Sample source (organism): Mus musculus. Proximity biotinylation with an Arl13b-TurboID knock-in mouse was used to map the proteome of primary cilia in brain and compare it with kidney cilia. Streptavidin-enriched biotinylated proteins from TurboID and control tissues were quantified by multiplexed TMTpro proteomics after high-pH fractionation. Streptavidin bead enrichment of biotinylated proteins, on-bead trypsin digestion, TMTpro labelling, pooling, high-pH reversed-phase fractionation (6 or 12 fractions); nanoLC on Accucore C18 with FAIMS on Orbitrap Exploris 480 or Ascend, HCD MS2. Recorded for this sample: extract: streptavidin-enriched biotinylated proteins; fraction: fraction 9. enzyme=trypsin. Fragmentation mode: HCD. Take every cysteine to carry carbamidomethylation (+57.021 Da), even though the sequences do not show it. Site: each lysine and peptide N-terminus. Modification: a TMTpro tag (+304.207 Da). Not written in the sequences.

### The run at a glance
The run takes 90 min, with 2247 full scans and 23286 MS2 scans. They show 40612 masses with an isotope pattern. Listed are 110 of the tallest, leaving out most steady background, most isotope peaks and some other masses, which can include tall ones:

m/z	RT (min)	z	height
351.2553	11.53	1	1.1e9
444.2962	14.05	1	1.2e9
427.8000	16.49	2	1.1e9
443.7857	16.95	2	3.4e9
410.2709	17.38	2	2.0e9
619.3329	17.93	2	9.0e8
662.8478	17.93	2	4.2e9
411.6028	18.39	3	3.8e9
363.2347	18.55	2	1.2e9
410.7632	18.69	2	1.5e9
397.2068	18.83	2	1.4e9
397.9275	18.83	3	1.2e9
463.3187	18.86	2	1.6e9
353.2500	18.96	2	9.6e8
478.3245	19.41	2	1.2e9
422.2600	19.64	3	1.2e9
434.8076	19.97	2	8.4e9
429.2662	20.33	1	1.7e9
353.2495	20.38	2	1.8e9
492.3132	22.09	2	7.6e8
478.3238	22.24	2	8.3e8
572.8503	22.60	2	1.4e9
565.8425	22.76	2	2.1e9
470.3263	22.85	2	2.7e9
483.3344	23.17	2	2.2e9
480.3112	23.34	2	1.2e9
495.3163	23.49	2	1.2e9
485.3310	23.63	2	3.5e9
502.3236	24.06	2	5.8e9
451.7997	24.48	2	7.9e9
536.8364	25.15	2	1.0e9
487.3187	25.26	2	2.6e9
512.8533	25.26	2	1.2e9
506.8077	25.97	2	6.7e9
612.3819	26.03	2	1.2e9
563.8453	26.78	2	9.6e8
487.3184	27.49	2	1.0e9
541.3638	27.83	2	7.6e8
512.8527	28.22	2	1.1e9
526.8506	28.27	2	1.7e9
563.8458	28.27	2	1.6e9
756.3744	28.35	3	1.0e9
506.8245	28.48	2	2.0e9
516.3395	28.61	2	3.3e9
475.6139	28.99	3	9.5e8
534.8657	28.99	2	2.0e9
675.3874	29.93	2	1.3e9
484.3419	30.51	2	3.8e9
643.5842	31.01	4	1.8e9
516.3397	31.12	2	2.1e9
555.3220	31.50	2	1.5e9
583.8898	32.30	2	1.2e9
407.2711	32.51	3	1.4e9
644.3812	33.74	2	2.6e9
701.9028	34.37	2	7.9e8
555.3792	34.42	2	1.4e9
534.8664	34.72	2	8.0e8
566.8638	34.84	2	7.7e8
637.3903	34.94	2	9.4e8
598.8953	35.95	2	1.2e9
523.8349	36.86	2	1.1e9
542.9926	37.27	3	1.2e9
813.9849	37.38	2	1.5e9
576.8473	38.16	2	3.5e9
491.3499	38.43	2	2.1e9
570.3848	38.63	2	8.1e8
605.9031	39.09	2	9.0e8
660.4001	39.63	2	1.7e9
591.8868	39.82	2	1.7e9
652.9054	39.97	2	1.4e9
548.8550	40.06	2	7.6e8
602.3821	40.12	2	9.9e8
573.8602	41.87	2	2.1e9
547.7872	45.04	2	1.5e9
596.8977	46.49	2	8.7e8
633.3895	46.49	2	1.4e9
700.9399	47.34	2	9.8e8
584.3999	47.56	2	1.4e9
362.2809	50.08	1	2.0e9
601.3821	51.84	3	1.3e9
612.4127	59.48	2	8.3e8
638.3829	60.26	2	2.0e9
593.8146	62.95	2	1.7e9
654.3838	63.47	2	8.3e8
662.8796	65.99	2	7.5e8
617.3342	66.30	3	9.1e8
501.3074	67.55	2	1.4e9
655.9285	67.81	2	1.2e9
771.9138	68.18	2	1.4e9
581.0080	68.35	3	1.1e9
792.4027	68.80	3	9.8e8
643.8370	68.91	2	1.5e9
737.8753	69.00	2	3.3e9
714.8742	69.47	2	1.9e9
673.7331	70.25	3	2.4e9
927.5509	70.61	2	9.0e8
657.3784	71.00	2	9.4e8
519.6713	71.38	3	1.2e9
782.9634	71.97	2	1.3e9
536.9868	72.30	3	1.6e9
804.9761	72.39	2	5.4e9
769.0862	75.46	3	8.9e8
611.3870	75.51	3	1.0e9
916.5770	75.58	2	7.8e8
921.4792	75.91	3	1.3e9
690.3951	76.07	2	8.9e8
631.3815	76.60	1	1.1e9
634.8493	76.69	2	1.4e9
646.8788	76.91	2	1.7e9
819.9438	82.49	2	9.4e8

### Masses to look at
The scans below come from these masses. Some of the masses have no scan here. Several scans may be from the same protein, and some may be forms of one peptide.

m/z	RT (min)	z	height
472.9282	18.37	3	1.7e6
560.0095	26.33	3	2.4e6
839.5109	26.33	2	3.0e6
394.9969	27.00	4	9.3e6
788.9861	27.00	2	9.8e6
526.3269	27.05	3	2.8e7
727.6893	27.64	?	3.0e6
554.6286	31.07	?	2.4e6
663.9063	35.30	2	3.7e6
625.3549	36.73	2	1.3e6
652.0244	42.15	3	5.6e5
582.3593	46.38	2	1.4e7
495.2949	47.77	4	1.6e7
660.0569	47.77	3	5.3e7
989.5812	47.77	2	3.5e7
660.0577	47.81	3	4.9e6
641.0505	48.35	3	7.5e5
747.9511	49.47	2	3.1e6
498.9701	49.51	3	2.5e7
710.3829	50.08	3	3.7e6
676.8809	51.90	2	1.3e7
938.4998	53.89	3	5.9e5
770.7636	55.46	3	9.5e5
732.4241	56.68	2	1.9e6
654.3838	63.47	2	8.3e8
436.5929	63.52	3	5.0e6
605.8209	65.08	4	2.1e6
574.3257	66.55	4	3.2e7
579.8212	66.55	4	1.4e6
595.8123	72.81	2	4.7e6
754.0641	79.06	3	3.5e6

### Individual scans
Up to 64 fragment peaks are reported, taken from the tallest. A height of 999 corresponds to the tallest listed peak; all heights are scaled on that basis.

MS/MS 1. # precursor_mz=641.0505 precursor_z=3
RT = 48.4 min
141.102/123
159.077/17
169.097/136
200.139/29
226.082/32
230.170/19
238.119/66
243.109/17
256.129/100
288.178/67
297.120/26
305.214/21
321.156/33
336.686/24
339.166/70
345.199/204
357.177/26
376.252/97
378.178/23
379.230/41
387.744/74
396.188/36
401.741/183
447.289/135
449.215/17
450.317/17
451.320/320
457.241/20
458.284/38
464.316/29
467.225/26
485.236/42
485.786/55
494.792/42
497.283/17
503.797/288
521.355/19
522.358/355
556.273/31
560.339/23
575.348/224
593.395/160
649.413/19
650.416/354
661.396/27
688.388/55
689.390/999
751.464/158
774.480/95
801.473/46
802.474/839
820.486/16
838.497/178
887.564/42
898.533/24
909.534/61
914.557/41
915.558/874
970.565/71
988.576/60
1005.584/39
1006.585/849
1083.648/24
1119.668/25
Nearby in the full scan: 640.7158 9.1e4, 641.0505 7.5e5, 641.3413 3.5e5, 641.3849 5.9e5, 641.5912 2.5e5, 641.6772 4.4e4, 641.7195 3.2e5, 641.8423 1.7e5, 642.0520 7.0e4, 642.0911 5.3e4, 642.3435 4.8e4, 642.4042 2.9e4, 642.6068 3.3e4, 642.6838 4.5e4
Explained peaks: int(PA-28) 141.102 | int(AS) 159.077 | int(PA) 169.097 | int(PAS-18) 238.119 | int(QN) 243.109 | int(PAS) 256.129 | cleaved tag 305.214 | int(PAST) 357.177 | b1 376.252 | b2 447.289 | y1 451.320 | int(PASTGA) 485.236 | y8-18^2 494.792 | y8^2 503.797 | y2 522.358 | y9^2 560.339 | b3 575.348 | y3 593.395 | y4 650.416 | a4 661.396 | b4 689.390 | y5 751.464 | a5 774.480 | b5 802.474 | y6-18 820.486 | y6 838.497 | a6 887.564 | b6-17 898.533 | y7 909.534 | b6 915.558 | y8-18 988.576 | y8 1006.585 | b8 1083.648 | y9 1119.668
Best candidate: AAQNIIPASTGAAK, almost certain
Protein: Glyceraldehyde-3-phosphate dehydrogenase (Gapdh, P16858)

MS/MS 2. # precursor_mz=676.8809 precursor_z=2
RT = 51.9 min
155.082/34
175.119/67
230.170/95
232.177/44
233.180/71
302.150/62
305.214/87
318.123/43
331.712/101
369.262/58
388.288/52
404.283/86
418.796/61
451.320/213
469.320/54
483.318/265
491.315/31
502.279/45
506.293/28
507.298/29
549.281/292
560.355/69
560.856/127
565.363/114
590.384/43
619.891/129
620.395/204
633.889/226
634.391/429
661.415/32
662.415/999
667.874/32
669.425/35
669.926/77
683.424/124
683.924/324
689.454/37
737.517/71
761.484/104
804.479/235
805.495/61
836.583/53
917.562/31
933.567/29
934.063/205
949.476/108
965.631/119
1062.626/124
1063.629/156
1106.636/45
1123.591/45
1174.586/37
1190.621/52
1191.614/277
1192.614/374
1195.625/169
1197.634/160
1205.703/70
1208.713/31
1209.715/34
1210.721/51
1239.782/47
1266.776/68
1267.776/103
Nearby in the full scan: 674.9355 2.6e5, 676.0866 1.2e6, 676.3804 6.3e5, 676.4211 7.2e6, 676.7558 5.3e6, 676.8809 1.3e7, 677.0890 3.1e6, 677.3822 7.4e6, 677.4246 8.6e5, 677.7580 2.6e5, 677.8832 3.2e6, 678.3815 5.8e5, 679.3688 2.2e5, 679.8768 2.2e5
Explained peaks: y1 175.119 | cleaved tag 305.214 | y2-17 318.123 | b1 404.283 | b2 491.315 | y4 549.281 | b3 590.384 | prec-18^2 667.874 | b4 689.454 | b5 804.479 | b6 917.562 | y8 949.476
Best candidate: VSVVDLTCR, highly likely
Protein: Glyceraldehyde-3-phosphate dehydrogenase (Gapdh, P16858) (or a close relative)

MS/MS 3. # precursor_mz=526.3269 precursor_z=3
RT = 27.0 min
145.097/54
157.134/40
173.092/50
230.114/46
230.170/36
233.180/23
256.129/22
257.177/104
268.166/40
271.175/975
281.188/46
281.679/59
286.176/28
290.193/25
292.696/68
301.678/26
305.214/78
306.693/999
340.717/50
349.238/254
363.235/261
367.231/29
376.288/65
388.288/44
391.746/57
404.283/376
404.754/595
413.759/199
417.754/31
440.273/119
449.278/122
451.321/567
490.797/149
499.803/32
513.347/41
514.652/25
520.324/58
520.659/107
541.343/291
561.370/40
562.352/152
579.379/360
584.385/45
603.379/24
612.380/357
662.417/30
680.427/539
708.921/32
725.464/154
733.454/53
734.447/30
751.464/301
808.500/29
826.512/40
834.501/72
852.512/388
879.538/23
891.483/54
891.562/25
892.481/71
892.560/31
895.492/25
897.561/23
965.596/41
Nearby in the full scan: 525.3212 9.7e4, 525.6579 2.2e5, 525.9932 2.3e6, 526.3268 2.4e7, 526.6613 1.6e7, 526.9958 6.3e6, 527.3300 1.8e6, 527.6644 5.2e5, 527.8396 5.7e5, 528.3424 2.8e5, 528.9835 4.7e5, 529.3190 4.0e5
Explained peaks: int(TA-28) 145.097 | int(TA) 173.092 | int(TQ) 230.114 | int(AIT-18) 268.166 | b2^2 271.175 | y2-17^2 281.679 | int(AIT) 286.176 | y2^2 290.193 | cleaved tag 305.214 | b3^2 306.693 | y3^2 340.717 | b4^2 363.235 | y4-18^2 367.231 | a1 376.288 | b1 404.283 | b5-18^2 404.754 | b5^2 413.759 | y5-18^2 417.754 | b6-18^2 440.273 | b6^2 449.278 | y1 451.321 | b7-18^2 490.797 | b7^2 499.803 | a2 513.347 | prec-18^3 520.324 | prec-18^3 isotope 520.659 | b2 541.343 | y2-18 561.370 | y2-17 562.352 | y2 579.379 | a3 584.385 | b3 612.380 | y3-18 662.417 | y3 680.427 | b4 725.464 | y4-18 733.454 | y4 751.464 | b5-18 808.500 | b5 826.512 | y5-18 834.501 | y5 852.512 | b6-18 879.538 | y6 965.596
Best candidate: VHAITATQK, almost certain
Protein: Glyceraldehyde-3-phosphate dehydrogenase (Gapdh, P16858)

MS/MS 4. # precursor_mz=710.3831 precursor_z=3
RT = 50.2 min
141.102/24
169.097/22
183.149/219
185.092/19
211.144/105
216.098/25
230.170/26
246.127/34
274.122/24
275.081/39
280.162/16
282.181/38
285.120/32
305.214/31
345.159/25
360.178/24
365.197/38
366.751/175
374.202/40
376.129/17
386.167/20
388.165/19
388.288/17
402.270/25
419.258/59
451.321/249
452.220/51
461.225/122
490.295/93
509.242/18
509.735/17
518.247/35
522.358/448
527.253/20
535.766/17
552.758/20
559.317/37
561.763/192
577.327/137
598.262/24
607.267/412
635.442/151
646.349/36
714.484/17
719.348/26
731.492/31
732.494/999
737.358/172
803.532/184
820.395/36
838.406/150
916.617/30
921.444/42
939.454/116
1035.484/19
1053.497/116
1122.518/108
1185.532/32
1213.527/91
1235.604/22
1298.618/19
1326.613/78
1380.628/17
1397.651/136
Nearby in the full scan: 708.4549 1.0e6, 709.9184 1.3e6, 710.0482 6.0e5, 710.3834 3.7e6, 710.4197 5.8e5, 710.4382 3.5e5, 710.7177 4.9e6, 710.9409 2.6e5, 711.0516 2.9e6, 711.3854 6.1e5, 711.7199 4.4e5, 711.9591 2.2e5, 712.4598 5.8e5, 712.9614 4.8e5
Explained peaks: int(AP-28) 141.102 | int(AP) 169.097 | int(PL-28) 183.149 | int(PL) 211.144 | int(TN) 216.098 | int(CL-28) 246.127 | int(CL) 274.122 | int(NC) 275.081 | int(LAP) 282.181 | cleaved tag 305.214 | int(CLA) 345.159 | y4^2 366.751 | int(TNC) 376.129 | int(NCL) 388.165 | y5^2 402.270 | b1 419.258 | y1 451.321 | b2 490.295 | y2 522.358 | b3-18 559.317 | b3 577.327 | y3 635.442 | y4-18 714.484 | b4-18 719.348 | y4 732.494 | b4 737.358 | y5 803.532 | b5-18 820.395 | b5 838.406 | y6 916.617 | b6-18 921.444 | b6 939.454 | b7-18 1035.484 | b7 1053.497 | a8 1185.532 | b8 1213.527 | a9 1298.618 | b9 1326.613 | b10-17 1380.628 | b10 1397.651
Best candidate: NASCTTNCLAPLAK, almost certain
Protein: Glyceraldehyde-3-phosphate dehydrogenase (Gapdh, P16858) (or a close relative)

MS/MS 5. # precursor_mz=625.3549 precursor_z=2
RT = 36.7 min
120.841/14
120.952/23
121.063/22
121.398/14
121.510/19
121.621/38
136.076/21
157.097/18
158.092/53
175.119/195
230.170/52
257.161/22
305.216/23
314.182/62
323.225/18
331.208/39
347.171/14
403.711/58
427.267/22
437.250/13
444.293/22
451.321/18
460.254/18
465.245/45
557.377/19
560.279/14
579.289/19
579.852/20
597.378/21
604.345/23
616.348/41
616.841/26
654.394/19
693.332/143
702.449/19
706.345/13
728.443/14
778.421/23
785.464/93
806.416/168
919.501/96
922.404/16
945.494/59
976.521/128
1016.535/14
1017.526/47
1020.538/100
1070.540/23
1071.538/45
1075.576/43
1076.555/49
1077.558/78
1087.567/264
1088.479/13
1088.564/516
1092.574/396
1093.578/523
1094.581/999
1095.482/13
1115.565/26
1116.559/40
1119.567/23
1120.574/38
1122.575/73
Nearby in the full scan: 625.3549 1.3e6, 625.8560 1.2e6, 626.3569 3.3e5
Explained peaks: y1-17 158.092 | y1 175.119 | y2-17 257.161 | cleaved tag 305.216 | y3-17 314.182 | y3 331.208 | y4-17 427.267 | a1 437.250 | y4 444.293 | b1 465.245 | y5 557.377 | b3 579.289 | prec-18^2 616.348 | prec-17^2 616.841 | y6-17 654.394 | b4 693.332 | y7 728.443 | a5 778.421 | y8 785.464 | b5 806.416 | b6 919.501 | b7 976.521
Best candidate: CGGNLLGVR, almost certain
Protein: Aggrecan core protein (Acan, Q61282)

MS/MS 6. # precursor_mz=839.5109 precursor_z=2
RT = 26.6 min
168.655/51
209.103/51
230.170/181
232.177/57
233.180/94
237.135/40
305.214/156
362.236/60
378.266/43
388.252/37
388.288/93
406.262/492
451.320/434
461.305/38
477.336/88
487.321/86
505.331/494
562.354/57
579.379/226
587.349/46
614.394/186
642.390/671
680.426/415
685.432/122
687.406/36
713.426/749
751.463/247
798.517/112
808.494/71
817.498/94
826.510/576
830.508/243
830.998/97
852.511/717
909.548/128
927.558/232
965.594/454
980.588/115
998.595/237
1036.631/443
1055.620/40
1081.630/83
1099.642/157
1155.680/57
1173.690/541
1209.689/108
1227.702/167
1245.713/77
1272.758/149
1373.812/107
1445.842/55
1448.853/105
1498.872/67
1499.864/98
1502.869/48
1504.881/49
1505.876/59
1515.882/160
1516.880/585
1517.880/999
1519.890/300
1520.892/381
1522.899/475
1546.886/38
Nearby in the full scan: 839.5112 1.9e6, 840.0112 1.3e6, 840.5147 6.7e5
Compared with scan 3, this peptide measures about 101.05 Da heavier. The peaks in common include scan 3's y1, y2, y3, y4, y5 and y6. Shifted by that mass: scan 3's b1 to 505.331 (b2 here), b2 to 642.390 (b3 here), b3 to 713.426 (b4 here), b4 to 826.510 (b5 here), b5 to 927.558 (b6 here).
Explained peaks: int(HA) 209.103 | int(VH) 237.135 | cleaved tag 305.214 | a1 378.266 | b1 406.262 | y1 451.320 | a2 477.336 | b2-18 487.321 | b2 505.331 | y2-17 562.354 | y2 579.379 | y8^2 587.349 | a3 614.394 | b3 642.390 | y3 680.426 | a4 685.432 | b4 713.426 | y4 751.463 | a5 798.517 | b5-18 808.494 | b5 826.510 | prec-18^2 830.508 | prec-17^2 830.998 | y5 852.511 | b6-18 909.548 | b6 927.558 | y6 965.594 | b7-18 980.588 | b7 998.595 | y7 1036.631 | b8-18 1081.630 | b8 1099.642 | y8-18 1155.680 | y8 1173.690 | b9-18 1209.689 | b9 1227.702 | y9 1272.758
Best candidate: TVHAITATQK, almost certain
Protein: Glyceraldehyde-3-phosphate dehydrogenase (Gapdh, P16858)

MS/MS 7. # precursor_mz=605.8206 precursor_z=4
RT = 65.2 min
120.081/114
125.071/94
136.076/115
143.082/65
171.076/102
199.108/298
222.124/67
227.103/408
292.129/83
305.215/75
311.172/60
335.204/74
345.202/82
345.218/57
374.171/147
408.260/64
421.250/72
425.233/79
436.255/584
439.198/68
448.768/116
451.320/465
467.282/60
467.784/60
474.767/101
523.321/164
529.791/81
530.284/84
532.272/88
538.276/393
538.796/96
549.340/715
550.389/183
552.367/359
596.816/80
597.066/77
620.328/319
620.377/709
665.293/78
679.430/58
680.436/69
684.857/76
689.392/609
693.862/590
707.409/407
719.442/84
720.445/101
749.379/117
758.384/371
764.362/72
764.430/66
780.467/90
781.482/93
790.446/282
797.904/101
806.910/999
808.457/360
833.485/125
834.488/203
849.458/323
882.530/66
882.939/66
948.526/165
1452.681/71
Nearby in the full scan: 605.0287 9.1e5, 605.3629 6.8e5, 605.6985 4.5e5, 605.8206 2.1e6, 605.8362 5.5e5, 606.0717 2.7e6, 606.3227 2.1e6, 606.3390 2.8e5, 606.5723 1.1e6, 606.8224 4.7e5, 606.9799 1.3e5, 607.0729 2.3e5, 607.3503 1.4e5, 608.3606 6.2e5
Explained peaks: immonium F 120.081 | immonium Y 136.076 | int(TP) 199.108 | int(PE) 227.103 | int(YQ) 292.129 | cleaved tag 305.215 | y3^2 345.218 | int(PEF) 374.171 | a1 408.260 | y4^2 425.233 | b1 436.255 | int(FYQ) 439.198 | y1 451.320 | y5^2 474.767 | y6-18^2 529.791 | y6-17^2 530.284 | y10^3 538.276 | y6^2 538.796 | b2 549.340 | y2 552.367 | y7^2 620.328 | b3 620.377 | int(PEFYQ) 665.293 | y8-18^2 684.857 | b4-18 689.392 | y8^2 693.862 | b4 707.409 | y9-18^2 749.379 | y9^2 758.384 | int(PEFYQV) 764.362 | a5 780.467 | b5-18 790.446 | y10-18^2 797.904 | y10^2 806.910 | b5 808.457 | y4 849.458 | y5 948.526
Best candidate: MLASTPEFYQVCHTK, almost certain
Protein: Actin-related protein 3 (Actr3, Q99JY9)

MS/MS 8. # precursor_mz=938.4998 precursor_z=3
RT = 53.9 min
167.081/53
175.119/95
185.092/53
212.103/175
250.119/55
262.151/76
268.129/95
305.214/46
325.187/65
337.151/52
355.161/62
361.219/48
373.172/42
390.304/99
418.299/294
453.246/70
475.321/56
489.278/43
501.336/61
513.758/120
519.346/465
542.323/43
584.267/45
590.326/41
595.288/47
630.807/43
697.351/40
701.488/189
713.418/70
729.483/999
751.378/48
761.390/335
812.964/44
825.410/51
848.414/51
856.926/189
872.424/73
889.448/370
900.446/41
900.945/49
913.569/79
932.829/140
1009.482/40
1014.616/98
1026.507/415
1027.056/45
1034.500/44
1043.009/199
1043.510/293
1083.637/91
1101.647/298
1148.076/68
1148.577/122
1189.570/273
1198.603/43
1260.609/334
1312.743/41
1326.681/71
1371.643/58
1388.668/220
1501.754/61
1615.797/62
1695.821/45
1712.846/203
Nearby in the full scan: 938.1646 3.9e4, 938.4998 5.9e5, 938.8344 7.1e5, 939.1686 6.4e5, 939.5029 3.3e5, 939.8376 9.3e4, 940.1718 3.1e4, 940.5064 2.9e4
Explained peaks: int(PS-18) 167.081 | y1 175.119 | int(PS) 185.092 | int(PN) 212.103 | y2 262.151 | cleaved tag 305.214 | int(PNL) 325.187 | y3 361.219 | int(PSTS) 373.172 | a1 390.304 | b1 418.299 | int(PNLQ) 453.246 | y4 489.278 | b2-18 501.336 | y9^2 513.758 | b2 519.346 | int(PSTSPN) 584.267 | y5 590.326 | y10^2 595.288 | y11^2 630.807 | a4 701.488 | b4 729.483 | y13^2 751.378 | y7 761.390 | y15-17^2 848.414 | y15^2 856.926 | y8-17 872.424 | y8 889.448 | y16^2 900.446 | y16^2 isotope 900.945 | b6 913.569 | prec-17^3 932.829 | y9-17 1009.482 | b7 1014.616 | y9 1026.507 | b16^2 1027.056 | y19-17^2 1034.500 | y19^2 1043.009 | y19^2 isotope 1043.510 | b8-18 1083.637 | b8 1101.647 | y21^2 1148.076 | y21^2 isotope 1148.577 | y10 1189.570 | y22^2 1198.603 | y11 1260.609 | b10 1312.743 | y12-17 1371.643 | y12 1388.668 | y13 1501.754 | y14 1615.797 | y15-17 1695.821 | y15 1712.846
Best candidate: LTPIPSTSPNLQAYHQGNTQVSR, almost certain
Protein: Exopolyphosphatase PRUNE1 (Prune1, Q8BIW1)

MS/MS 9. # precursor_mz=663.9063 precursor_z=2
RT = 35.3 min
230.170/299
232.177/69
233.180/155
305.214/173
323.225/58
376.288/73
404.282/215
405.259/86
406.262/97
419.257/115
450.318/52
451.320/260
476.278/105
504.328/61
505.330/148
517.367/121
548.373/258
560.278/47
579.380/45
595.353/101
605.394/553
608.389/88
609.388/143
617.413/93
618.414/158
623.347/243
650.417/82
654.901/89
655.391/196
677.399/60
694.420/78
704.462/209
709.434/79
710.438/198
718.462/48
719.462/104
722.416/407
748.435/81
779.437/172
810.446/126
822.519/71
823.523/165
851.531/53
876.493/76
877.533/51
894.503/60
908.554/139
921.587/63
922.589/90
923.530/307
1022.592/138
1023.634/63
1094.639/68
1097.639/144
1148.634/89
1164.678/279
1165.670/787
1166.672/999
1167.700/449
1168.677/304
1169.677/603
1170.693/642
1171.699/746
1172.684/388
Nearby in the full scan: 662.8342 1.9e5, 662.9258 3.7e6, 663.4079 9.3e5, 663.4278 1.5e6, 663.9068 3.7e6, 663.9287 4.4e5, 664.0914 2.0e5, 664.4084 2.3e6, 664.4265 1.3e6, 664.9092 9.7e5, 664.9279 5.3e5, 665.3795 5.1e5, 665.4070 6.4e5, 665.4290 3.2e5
Explained peaks: cleaved tag 305.214 | b1 419.257 | y1 451.320 | b2 476.278 | y2 548.373 | a3 595.353 | y3 605.394 | b3 623.347 | prec-18^2 654.901 | prec-17^2 655.391 | a4 694.420 | y4 704.462 | b4 722.416 | b5 779.437 | y5 851.531 | b6 876.493 | y6 908.554
Best candidate: NGFVGPK, almost certain
Protein: Double zinc ribbon and ankyrin repeat-containing protein 1 (Dzank1, Q8C008)

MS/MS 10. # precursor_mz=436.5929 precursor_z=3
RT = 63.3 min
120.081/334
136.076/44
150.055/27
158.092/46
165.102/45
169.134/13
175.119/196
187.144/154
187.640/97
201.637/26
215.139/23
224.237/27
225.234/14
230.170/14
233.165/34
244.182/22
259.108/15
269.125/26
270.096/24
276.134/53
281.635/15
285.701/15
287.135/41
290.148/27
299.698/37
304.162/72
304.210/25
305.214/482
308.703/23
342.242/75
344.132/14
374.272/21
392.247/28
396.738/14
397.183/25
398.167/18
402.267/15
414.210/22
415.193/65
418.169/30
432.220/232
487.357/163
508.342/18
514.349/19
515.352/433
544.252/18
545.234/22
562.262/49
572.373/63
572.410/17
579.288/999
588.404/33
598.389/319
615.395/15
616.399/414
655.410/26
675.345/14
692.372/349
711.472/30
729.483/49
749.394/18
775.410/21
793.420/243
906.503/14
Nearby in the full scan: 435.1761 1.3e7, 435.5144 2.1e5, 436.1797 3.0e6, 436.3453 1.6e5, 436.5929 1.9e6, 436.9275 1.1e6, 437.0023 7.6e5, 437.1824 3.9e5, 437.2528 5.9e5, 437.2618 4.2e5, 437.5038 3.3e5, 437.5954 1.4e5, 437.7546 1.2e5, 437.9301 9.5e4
Explained peaks: immonium F 120.081 | y1-17 158.092 | y1 175.119 | int(IT-28) 187.144 | int(IT) 215.139 | int(FQ) 276.134 | y4-17^2 281.635 | y2-17 287.135 | y4^2 290.148 | y2 304.162 | cleaved tag 305.214 | a1 374.272 | b1 402.267 | y3-18 414.210 | y3-17 415.193 | y3 432.220 | a2 487.357 | b2 515.352 | y4-17 562.262 | y4 579.288 | a3 588.404 | b3-18 598.389 | b3 616.399 | y5-17 675.345 | y5 692.372 | b4-18 711.472 | b4 729.483 | y6-18 775.410 | y6 793.420 | y7 906.503
Best candidate: PITIFQER, almost certain
Protein: Glyceraldehyde-3-phosphate dehydrogenase (Gapdh, P16858)

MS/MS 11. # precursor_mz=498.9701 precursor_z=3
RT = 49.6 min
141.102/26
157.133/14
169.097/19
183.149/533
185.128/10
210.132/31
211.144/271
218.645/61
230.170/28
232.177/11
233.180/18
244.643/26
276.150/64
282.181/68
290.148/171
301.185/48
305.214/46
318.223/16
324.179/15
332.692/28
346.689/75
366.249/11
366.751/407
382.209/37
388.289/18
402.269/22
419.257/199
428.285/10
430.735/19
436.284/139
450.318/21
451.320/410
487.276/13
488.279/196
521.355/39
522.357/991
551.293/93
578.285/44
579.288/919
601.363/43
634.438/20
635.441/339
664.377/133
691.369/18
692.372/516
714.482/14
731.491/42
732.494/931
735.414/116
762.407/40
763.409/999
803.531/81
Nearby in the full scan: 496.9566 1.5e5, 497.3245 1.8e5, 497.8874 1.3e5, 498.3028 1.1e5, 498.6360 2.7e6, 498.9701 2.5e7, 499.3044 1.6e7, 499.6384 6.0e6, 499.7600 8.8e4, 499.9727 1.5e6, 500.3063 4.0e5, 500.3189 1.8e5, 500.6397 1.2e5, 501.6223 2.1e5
Relative to scan 4, this peptide measures about 634.24 Da lighter. The peaks in common include scan 4's b1, y1, y2, y3, y4, y4^2, y5 and y5^2. Shifted by that mass: scan 4's b8 to 579.288 (b2 here), b9 to 692.372 (b3 here), b10 to 763.409 (b4 here).
Explained peaks: int(AP-28) 141.102 | int(LA-28) 157.133 | int(AP) 169.097 | int(PL-28) 183.149 | int(LA) 185.128 | int(PL) 211.144 | int(LAP) 282.181 | cleaved tag 305.214 | y3^2 318.223 | y4^2 366.751 | y5^2 402.269 | b1 419.257 | y1 451.320 | y2 522.357 | a2 551.293 | b2 579.288 | y3 635.441 | a3 664.377 | b3 692.372 | y4-18 714.482 | y4 732.494 | a4 735.414 | b4 763.409 | y5 803.531
Best candidate: NCLAPLAK, almost certain
Protein: Glyceraldehyde-3-phosphate dehydrogenase (Gapdh, P16858) (or a close relative)

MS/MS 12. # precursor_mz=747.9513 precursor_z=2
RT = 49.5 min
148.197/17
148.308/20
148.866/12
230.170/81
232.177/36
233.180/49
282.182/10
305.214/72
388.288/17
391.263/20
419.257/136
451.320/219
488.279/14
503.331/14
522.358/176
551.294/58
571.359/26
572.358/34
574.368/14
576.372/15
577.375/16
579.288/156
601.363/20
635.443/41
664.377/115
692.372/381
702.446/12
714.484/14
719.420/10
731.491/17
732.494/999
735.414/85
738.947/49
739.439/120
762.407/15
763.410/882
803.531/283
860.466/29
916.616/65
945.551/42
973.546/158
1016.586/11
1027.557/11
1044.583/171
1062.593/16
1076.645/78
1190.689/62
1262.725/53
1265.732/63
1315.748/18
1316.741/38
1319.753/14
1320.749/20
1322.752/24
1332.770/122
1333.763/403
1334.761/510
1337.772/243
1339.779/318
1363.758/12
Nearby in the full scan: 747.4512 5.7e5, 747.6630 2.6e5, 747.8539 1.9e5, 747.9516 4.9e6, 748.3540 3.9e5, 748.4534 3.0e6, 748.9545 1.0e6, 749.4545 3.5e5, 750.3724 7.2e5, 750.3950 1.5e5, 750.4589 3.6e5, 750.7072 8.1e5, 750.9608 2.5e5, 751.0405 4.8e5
The same neutral mass as scan 11, in a different charge state and at about the same time. Shared peaks include that scan's b2, b3, b4, y1, y2, y3, y4 and y5.
Explained peaks: int(LAP) 282.182 | cleaved tag 305.214 | a1 391.263 | b1 419.257 | y1 451.320 | y2 522.358 | a2 551.294 | b2 579.288 | y3 635.443 | a3 664.377 | b3 692.372 | y4-18 714.484 | y4 732.494 | a4 735.414 | prec-18^2 738.947 | prec-17^2 739.439 | b4 763.410 | y5 803.531 | b5 860.466 | y6 916.616 | a6 945.551 | b6 973.546 | a7 1016.586 | b7-17 1027.557 | b7 1044.583 | y7 1076.645
Best candidate: NCLAPLAK, almost certain
Protein: Glyceraldehyde-3-phosphate dehydrogenase (Gapdh, P16858) (or a close relative)

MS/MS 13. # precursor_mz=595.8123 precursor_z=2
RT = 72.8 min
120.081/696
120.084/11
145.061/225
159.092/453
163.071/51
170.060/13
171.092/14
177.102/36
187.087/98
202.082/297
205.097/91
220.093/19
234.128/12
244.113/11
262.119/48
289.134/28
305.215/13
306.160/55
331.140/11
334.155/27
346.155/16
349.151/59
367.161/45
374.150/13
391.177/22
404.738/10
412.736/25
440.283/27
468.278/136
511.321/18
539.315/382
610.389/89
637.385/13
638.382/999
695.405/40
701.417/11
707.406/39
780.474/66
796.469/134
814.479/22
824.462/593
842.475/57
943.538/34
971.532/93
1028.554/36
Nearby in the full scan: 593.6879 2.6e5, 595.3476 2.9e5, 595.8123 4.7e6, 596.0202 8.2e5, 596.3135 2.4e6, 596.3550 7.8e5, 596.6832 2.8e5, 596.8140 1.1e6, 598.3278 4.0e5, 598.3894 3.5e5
Explained peaks: immonium F 120.081 | y2-18 145.061 | immonium W 159.092 | y2 163.071 | int(FG-28) 177.102 | y3-18 202.082 | int(FG) 205.097 | y3 220.093 | int(FGG) 262.119 | cleaved tag 305.215 | int(WF-28) 306.160 | int(WF) 334.155 | y4-18 349.151 | y4 367.161 | int(WFG) 391.177 | a1 440.283 | b1 468.278 | a2 511.321 | b2 539.315 | a3 610.389 | b3 638.382 | a4 796.469 | b4 824.462 | a5 943.538 | b5 971.532 | b6 1028.554
Best candidate: YAVWFGGS, almost certain
Protein: Actin-related protein 3 (Actr3, Q99JY9) (or a close relative)

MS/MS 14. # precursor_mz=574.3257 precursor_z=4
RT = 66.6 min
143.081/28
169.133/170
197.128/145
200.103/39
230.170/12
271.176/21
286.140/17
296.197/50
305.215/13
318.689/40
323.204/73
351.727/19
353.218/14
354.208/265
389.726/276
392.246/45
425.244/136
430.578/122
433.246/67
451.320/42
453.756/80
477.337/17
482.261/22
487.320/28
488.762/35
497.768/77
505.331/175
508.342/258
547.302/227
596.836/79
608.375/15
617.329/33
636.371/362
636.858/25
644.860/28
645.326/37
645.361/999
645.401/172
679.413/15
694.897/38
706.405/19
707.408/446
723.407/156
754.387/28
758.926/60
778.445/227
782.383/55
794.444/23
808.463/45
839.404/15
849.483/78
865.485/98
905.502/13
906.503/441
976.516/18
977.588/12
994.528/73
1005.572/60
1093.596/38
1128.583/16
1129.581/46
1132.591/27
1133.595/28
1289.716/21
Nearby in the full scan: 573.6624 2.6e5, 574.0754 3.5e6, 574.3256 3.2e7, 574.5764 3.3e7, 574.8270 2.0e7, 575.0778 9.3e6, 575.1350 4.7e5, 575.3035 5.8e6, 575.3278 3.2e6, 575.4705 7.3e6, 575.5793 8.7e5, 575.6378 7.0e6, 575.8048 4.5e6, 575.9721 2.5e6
Explained peaks: int(AA) 143.081 | int(VP-28) 169.133 | int(VP) 197.128 | int(AAG) 200.103 | int(VEG) 286.140 | int(VPV) 296.197 | cleaved tag 305.215 | y3^2 323.204 | int(GVPV) 353.218 | b1 392.246 | y9^3 430.578 | y5^2 433.246 | y1 451.320 | a2 477.337 | int(PVVEG) 482.261 | b2-18 487.320 | y6-18^2 488.762 | y6^2 497.768 | b2 505.331 | y2 508.342 | y7^2 547.302 | y8^2 596.836 | a3 608.375 | b3 636.371 | int(PVVEGY) 645.326 | y9^2 645.361 | y3 645.401 | a4 679.413 | y10^2 694.897 | b4 707.408 | y11^2 723.407 | y12^2 758.926 | b5 778.445 | y13^2 794.444 | y4 808.463 | b6 849.483 | y5 865.485 | b7 906.503 | y6-18 976.516 | y6 994.528 | b8 1005.572 | y7 1093.596 | y9 1289.716
Best candidate: SIMAAAGVPVVEGYHGK, almost certain
Protein: Methylcrotonoyl-CoA carboxylase subunit alpha, mitochondrial (Mccc1, Q99MR8)

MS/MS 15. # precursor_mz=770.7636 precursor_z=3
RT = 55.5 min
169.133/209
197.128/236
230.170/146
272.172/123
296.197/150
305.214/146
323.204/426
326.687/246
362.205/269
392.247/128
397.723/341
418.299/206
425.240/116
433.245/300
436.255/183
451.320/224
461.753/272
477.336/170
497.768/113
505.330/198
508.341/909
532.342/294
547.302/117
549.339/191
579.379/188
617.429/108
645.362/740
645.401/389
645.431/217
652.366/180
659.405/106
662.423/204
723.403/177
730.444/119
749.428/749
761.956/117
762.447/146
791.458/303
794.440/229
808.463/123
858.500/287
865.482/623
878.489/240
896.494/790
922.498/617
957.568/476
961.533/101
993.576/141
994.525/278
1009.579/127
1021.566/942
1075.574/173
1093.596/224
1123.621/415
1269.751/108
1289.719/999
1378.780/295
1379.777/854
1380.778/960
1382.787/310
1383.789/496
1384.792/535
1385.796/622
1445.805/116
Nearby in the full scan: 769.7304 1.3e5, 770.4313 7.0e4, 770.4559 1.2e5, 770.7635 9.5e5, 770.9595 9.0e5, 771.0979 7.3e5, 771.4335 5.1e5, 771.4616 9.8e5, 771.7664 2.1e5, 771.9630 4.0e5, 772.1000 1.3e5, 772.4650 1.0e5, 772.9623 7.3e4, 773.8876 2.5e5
Against scan 14, this peptide measures about 16.00 Da heavier. Shared peaks include that scan's y4, y5^2, y6, y6^2, y7, y7^2, y9 and y9^2. Moved by the same mass: that scan's b3 to 652.366, b4 to 723.403, b5 to 794.440, b6 to 865.482, b7 to 922.498.
Explained peaks: int(VP-28) 169.133 | int(VP) 197.128 | int(VPV) 296.197 | cleaved tag 305.214 | y3^2 323.204 | b1 392.247 | int(PVVE) 425.240 | y5^2 433.245 | y1 451.320 | a2 477.336 | y6^2 497.768 | b2 505.330 | y2 508.341 | y7^2 547.302 | y9^2 645.362 | y3 645.401 | b3 652.366 | b4-64 659.405 | b4 723.403 | b5-64 730.444 | prec-64^3 749.428 | b5 794.440 | y4 808.463 | b7-64 858.500 | b6 865.482 | b7 922.498 | b8-64 957.568 | a8 993.576 | y6 994.525 | b8 1021.566 | y7 1093.596 | y9 1289.719 | b12 1445.805
Best candidate: SIM(ox)AAAGVPVVEGYHGK, almost certain
Protein: Methylcrotonoyl-CoA carboxylase subunit alpha, mitochondrial (Mccc1, Q99MR8)

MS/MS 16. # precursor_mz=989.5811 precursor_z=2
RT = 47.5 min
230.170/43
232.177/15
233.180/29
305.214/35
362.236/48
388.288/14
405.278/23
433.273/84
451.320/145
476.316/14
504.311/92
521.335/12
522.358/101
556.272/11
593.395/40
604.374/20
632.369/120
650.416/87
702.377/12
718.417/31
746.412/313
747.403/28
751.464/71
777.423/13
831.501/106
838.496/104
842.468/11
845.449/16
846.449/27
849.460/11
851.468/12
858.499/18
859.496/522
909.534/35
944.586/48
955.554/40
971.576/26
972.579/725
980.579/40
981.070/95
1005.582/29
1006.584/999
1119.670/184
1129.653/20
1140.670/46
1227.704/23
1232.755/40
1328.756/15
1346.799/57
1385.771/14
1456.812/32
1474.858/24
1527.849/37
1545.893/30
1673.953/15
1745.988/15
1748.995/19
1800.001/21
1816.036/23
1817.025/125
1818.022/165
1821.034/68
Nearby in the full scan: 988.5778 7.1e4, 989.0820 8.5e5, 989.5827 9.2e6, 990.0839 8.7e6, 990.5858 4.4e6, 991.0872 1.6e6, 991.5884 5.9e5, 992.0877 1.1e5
Relative to scan 1, this peptide measures about 57.02 Da heavier. Shared peaks include scan 1's y2, y3, y4, y5, y6, y7, y8 and y9. Shifted by that mass: scan 1's b1 to 433.273 (b2 here), b2 to 504.311 (b3 here), b3 to 632.369 (b4 here), b4 to 746.412 (b5 here), b5 to 859.496 (b6 here).
Explained peaks: cleaved tag 305.214 | b1 362.236 | a2 405.278 | b2 433.273 | y1 451.320 | a3 476.316 | b3 504.311 | y2 522.358 | y3 593.395 | a4 604.374 | b4 632.369 | y4 650.416 | a5 718.417 | b5 746.412 | y5 751.464 | a6 831.501 | y6 838.496 | b6-17 842.468 | b6 859.496 | y7 909.534 | a7 944.586 | b7-17 955.554 | b7 972.579 | prec-18^2 980.579 | prec-17^2 981.070 | y8 1006.584 | y9 1119.670 | b9 1140.670 | b10 1227.704 | y10 1232.755 | b11 1328.756 | y11 1346.799 | b12 1385.771 | b13 1456.812 | y12 1474.858 | b14 1527.849 | y13 1545.893
Best candidate: GAAQNIIPASTGAAK, almost certain
Protein: Glyceraldehyde-3-phosphate dehydrogenase (Gapdh, P16858)

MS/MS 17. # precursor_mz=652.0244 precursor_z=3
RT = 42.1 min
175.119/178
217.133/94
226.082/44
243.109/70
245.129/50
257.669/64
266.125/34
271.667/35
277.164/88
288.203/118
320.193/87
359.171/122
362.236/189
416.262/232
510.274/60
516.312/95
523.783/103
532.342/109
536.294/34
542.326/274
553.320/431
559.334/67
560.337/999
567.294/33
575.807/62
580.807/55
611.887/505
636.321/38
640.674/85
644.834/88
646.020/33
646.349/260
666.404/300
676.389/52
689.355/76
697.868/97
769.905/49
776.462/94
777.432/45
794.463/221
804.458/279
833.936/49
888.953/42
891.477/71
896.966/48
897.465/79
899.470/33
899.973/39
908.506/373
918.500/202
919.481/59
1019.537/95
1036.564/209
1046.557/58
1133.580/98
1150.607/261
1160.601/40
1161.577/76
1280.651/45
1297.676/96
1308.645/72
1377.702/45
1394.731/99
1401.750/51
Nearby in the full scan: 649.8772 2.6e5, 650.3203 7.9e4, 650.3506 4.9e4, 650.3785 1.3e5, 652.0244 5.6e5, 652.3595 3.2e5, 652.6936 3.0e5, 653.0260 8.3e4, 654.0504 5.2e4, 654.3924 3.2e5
Explained peaks: y1 175.119 | int(PF-28) 217.133 | int(NQ) 243.109 | int(PF) 245.129 | int(HQ) 266.125 | y4^2 277.164 | y2 288.203 | int(PFN) 359.171 | b1 362.236 | y3 416.262 | y8-17^2 510.274 | a3 532.342 | y4-17 536.294 | b3-18 542.326 | y4 553.320 | b3 560.337 | y9-17^2 567.294 | y9^2 575.807 | prec-18^3 646.020 | prec-17^3 646.349 | y5 666.404 | y11-17^2 689.355 | y11^2 697.868 | b11^2 769.905 | a5 776.462 | y6-17 777.432 | y6 794.463 | b5 804.458 | b12^2 833.936 | y7-17 891.477 | y7 908.506 | b6 918.500 | y8-17 1019.537 | y8 1036.564 | b7 1046.557 | y9-17 1133.580 | y9 1150.607 | b8 1160.601 | y10-17 1280.651 | y10 1297.676 | y11-17 1377.702 | y11 1394.731 | b10 1401.750
Best candidate: GPTPFNQNQLHQLR, almost certain
Protein: SWI/SNF-related matrix-associated actin-dependent regulator of chromatin subfamily A member 4 (Smarca4, Q3TKT4)

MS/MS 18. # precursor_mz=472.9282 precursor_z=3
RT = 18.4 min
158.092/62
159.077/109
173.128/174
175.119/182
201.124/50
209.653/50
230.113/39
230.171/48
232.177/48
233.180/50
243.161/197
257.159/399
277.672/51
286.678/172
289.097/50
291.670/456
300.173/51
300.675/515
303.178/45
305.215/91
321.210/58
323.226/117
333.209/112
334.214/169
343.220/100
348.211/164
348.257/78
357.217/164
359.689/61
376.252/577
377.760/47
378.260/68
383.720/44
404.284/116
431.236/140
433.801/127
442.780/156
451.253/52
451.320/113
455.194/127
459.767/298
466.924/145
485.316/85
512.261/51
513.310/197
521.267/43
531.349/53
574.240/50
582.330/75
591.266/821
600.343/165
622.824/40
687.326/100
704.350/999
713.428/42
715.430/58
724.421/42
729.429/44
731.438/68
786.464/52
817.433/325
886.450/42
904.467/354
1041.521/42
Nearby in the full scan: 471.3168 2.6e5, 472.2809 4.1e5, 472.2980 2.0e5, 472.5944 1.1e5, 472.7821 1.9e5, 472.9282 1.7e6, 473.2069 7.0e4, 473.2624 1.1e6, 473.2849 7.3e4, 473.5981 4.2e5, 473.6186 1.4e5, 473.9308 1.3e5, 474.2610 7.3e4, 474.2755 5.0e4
Explained peaks: y1-17 158.092 | int(SL-28) 173.128 | y1 175.119 | int(SL) 201.124 | b2^2 257.159 | int(CQ) 289.097 | b3-18^2 291.670 | b3^2 300.675 | y2 303.178 | cleaved tag 305.215 | b4-18^2 348.211 | a1 348.257 | b4^2 357.217 | b1 376.252 | y3 431.236 | prec-18^3 466.924 | a2 485.316 | y8-18^2 512.261 | b2 513.310 | y8^2 521.267 | y4-17 574.240 | b3-18 582.330 | y4 591.266 | b3 600.343 | y5-17 687.326 | y5 704.350 | b4 713.428 | y6 817.433 | y7-18 886.450 | y7 904.467 | y8 1041.521
Best candidate: AHSLLCQQR, almost certain
Protein: 7-methylguanosine phosphate-specific 5'-nucleotidase (Nt5c3b, Q3UFY7)

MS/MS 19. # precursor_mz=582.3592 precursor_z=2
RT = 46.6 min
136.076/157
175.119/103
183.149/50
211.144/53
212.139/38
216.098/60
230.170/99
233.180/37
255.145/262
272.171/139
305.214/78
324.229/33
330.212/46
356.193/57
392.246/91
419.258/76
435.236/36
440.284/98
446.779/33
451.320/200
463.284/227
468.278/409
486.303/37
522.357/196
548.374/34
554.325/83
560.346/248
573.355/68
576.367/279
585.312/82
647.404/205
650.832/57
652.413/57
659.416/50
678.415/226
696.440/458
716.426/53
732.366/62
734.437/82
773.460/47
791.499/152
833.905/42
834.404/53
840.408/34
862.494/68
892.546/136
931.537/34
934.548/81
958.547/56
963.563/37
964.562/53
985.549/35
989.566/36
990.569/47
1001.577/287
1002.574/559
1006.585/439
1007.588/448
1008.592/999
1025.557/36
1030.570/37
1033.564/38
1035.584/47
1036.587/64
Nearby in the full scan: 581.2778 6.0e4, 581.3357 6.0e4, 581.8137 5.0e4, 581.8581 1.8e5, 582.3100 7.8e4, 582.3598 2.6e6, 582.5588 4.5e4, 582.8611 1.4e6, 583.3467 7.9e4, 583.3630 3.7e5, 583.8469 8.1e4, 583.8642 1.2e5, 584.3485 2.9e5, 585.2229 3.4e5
Explained peaks: immonium Y 136.076 | y1 175.119 | y2-17 255.145 | y2 272.171 | cleaved tag 305.214 | int(PII) 324.229 | y3-17 356.193 | a1 440.284 | b1 468.278 | y4 486.303 | prec-18^2 573.355 | b3 678.415 | y6 696.440 | b4 791.499 | b5 892.546
Best candidate: YPIITPR, highly likely
Protein: Aggrecan core protein (Acan, Q61282) (or a close relative)

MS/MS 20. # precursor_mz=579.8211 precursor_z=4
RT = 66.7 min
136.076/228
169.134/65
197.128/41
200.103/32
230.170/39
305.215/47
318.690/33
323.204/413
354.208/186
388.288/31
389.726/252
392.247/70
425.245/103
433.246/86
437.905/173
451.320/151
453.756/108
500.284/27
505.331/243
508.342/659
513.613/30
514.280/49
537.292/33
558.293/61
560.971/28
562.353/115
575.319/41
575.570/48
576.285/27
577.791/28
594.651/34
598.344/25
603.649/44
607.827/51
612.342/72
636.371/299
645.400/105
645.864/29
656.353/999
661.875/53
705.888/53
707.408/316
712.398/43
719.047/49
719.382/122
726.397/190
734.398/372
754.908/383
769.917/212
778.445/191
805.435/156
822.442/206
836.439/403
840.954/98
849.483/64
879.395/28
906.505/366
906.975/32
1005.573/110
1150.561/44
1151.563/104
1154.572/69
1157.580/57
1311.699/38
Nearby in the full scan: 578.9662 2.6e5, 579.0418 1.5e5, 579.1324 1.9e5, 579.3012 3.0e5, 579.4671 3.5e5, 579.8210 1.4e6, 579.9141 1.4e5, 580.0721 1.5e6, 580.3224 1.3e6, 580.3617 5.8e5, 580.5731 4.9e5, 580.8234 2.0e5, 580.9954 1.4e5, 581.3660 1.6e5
Compared with scan 14, the neutral mass is about 21.98 Da heavier. Shared peaks include that scan's b6, b7, b8, y1, y2, y3, y3^2 and y5^2. Shifted by that mass, divided by the ion's charge: scan 14's y7^2 to 558.293, y8^2 to 607.827, y9 to 1311.699, y9^2 to 656.353, y9^3 to 437.905.
Explained peaks: immonium Y 136.076 | int(VP-28) 169.134 | int(VP) 197.128 | int(AAG) 200.103 | cleaved tag 305.215 | y3^2 323.204 | b1 392.247 | y5^2 433.246 | y9^3 437.905 | y1 451.320 | b2 505.331 | y2 508.342 | y12^3 513.613 | y13^3 537.292 | y7^2 558.293 | y14^3 560.971 | prec-18^4 575.319 | prec-17^4 575.570 | y8^2 607.827 | b3 636.371 | y3 645.400 | y9^2 656.353 | y10^2 705.888 | b4 707.408 | y11^2 734.398 | y12^2 769.917 | b5 778.445 | y13^2 805.435 | y14^2 840.954 | b6 849.483 | b7 906.505 | b8 1005.573 | y9 1311.699
Best candidate: SIMAAAGVPVVEGYHGK + a sodium ion in place of a proton (+21.982 Da) (site open), highly likely
Protein: Methylcrotonoyl-CoA carboxylase subunit alpha, mitochondrial (Mccc1, Q99MR8)

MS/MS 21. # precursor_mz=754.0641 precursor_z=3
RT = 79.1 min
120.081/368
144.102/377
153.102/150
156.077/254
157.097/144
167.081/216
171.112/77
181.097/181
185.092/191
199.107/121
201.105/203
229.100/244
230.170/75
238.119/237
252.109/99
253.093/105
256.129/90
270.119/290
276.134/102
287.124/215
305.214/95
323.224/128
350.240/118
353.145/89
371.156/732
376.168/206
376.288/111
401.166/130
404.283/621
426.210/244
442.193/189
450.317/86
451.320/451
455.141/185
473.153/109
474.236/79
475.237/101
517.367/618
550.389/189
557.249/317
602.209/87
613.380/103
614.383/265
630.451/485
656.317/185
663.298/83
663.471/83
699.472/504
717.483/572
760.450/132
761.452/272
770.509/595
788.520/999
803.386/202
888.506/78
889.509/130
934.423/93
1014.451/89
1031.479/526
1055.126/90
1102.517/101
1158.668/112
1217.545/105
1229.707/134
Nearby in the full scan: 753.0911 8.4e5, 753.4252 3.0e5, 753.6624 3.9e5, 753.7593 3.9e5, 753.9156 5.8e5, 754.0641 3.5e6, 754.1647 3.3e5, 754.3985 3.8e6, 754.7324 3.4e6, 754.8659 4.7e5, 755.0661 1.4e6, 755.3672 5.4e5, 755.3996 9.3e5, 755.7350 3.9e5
Explained peaks: immonium F 120.081 | y1 156.077 | int(GV) 157.097 | int(PS-18) 167.081 | int(PS) 185.092 | int(PM-28) 201.105 | int(PM) 229.100 | int(SAP-18) 238.119 | y2-18 252.109 | y2-17 253.093 | int(SAP) 256.129 | y2 270.119 | cleaved tag 305.214 | int(PSAD) 371.156 | int(PMF) 376.168 | a1 376.288 | b1 404.283 | y4 426.210 | int(PSADA) 442.193 | int(PMFV) 475.237 | b2 517.367 | y5 557.249 | b3 630.451 | y6 656.317 | int(PMFVMG) 663.298 | b4-18 699.472 | b4 717.483 | b5-18 770.509 | b5 788.520 | y7 803.386 | y8 934.423 | y9-17 1014.451 | y9 1031.479 | y10 1102.517 | b9 1158.668 | y11 1217.545 | b10 1229.707
Best candidate: VIISAPSADAPMFVMGVNH, almost certain
Protein: Glyceraldehyde-3-phosphate dehydrogenase (Gapdh, P16858)

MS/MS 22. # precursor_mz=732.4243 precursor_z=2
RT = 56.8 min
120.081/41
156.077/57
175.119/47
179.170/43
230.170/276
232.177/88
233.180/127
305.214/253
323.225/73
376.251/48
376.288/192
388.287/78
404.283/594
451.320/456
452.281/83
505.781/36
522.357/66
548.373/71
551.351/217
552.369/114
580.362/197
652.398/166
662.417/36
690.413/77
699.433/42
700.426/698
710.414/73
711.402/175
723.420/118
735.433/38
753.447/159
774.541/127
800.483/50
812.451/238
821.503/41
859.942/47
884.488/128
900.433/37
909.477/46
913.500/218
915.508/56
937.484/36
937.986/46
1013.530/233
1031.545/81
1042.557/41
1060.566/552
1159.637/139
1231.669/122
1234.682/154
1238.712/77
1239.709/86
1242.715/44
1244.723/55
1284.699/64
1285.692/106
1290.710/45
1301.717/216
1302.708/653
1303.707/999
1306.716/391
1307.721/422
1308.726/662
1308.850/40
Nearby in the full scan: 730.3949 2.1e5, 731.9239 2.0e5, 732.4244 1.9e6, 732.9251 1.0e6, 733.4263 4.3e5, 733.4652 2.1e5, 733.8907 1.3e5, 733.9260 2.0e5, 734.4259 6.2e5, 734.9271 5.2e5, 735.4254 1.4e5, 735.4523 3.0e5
Explained peaks: immonium F 120.081 | cleaved tag 305.214 | a1 376.288 | b1 404.283 | y1 451.320 | b2 551.351 | y2 580.362 | b3 652.398 | y3 711.402 | prec-18^2 723.420 | b4-18 735.433 | b4 753.447 | y4 812.451 | b5 884.488 | y5 913.500 | b6 1013.530 | y6-18 1042.557 | y6 1060.566
Best candidate: VFTTMEK, almost certain
Protein: Glyceraldehyde-3-phosphate dehydrogenase (Gapdh, P16858)

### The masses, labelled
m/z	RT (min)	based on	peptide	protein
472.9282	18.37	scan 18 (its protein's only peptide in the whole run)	AHSLLCQQR	Nt5c3b (rests on one peptide)
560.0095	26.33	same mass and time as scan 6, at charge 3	TVHAITATQK	Gapdh
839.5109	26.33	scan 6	TVHAITATQK	Gapdh
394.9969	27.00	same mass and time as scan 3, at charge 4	VHAITATQK	Gapdh
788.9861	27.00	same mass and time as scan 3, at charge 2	VHAITATQK	Gapdh
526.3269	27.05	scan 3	VHAITATQK	Gapdh
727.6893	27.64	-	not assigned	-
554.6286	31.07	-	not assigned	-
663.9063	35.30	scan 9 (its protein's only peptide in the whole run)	NGFVGPK	Dzank1 (rests on one peptide)
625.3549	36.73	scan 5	CGGNLLGVR	Acan
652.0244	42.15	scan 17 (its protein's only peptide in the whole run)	GPTPFNQNQLHQLR	Smarca4 (rests on one peptide)
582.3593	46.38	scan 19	YPIITPR	Acan (or a close relative)
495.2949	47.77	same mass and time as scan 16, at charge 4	GAAQNIIPASTGAAK	Gapdh
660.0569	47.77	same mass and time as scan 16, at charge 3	GAAQNIIPASTGAAK	Gapdh
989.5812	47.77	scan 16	GAAQNIIPASTGAAK	Gapdh
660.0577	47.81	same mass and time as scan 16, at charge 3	GAAQNIIPASTGAAK	Gapdh
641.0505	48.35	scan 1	AAQNIIPASTGAAK	Gapdh
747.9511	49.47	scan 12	NCLAPLAK	Gapdh (or a close relative)
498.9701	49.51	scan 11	NCLAPLAK	Gapdh (or a close relative)
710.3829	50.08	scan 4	NASCTTNCLAPLAK	Gapdh (or a close relative)
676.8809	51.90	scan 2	VSVVDLTCR	Gapdh (or a close relative)
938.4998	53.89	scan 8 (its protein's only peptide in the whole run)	LTPIPSTSPNLQAYHQGNTQVSR	Prune1 (rests on one peptide)
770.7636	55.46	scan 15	SIM(ox)AAAGVPVVEGYHGK	Mccc1
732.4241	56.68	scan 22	VFTTMEK	Gapdh
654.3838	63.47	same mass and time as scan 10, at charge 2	PITIFQER	Gapdh
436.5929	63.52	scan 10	PITIFQER	Gapdh
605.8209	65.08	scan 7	MLASTPEFYQVCHTK	Actr3
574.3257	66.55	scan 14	SIMAAAGVPVVEGYHGK	Mccc1
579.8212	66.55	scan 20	SIMAAAGVPVVEGYHGK plus a sodium ion in place of a proton (+21.982 Da), site not determined	Mccc1
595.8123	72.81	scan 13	YAVWFGGS	Actr3 (or a close relative)
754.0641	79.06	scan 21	VIISAPSADAPMFVMGVNH	Gapdh

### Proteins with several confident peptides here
- Scans 1, 2, 3, 4, 6, 10, 11, 12, 16, 21 and 22: 10 peptides of Glyceraldehyde-3-phosphate dehydrogenase (Gapdh, P16858). These scans cover residues 71-78, 99-105, 117-135, 147-160, 175-184, 199-213 and 238-246 of its 333 residues. 3 of the peptides could also come from a close relative.
- Scans 5 and 19: 2 peptides of Aggrecan core protein (Acan, Q61282). These scans cover residues 318-326 and 643-649 of its 2132 residues. 1 of the peptides could also come from a close relative.
- Scans 7 and 13: 2 peptides of Actin-related protein 3 (Actr3, Q99JY9). These scans cover residues 375-397 of its 418 residues. 1 of the peptides could also come from a close relative.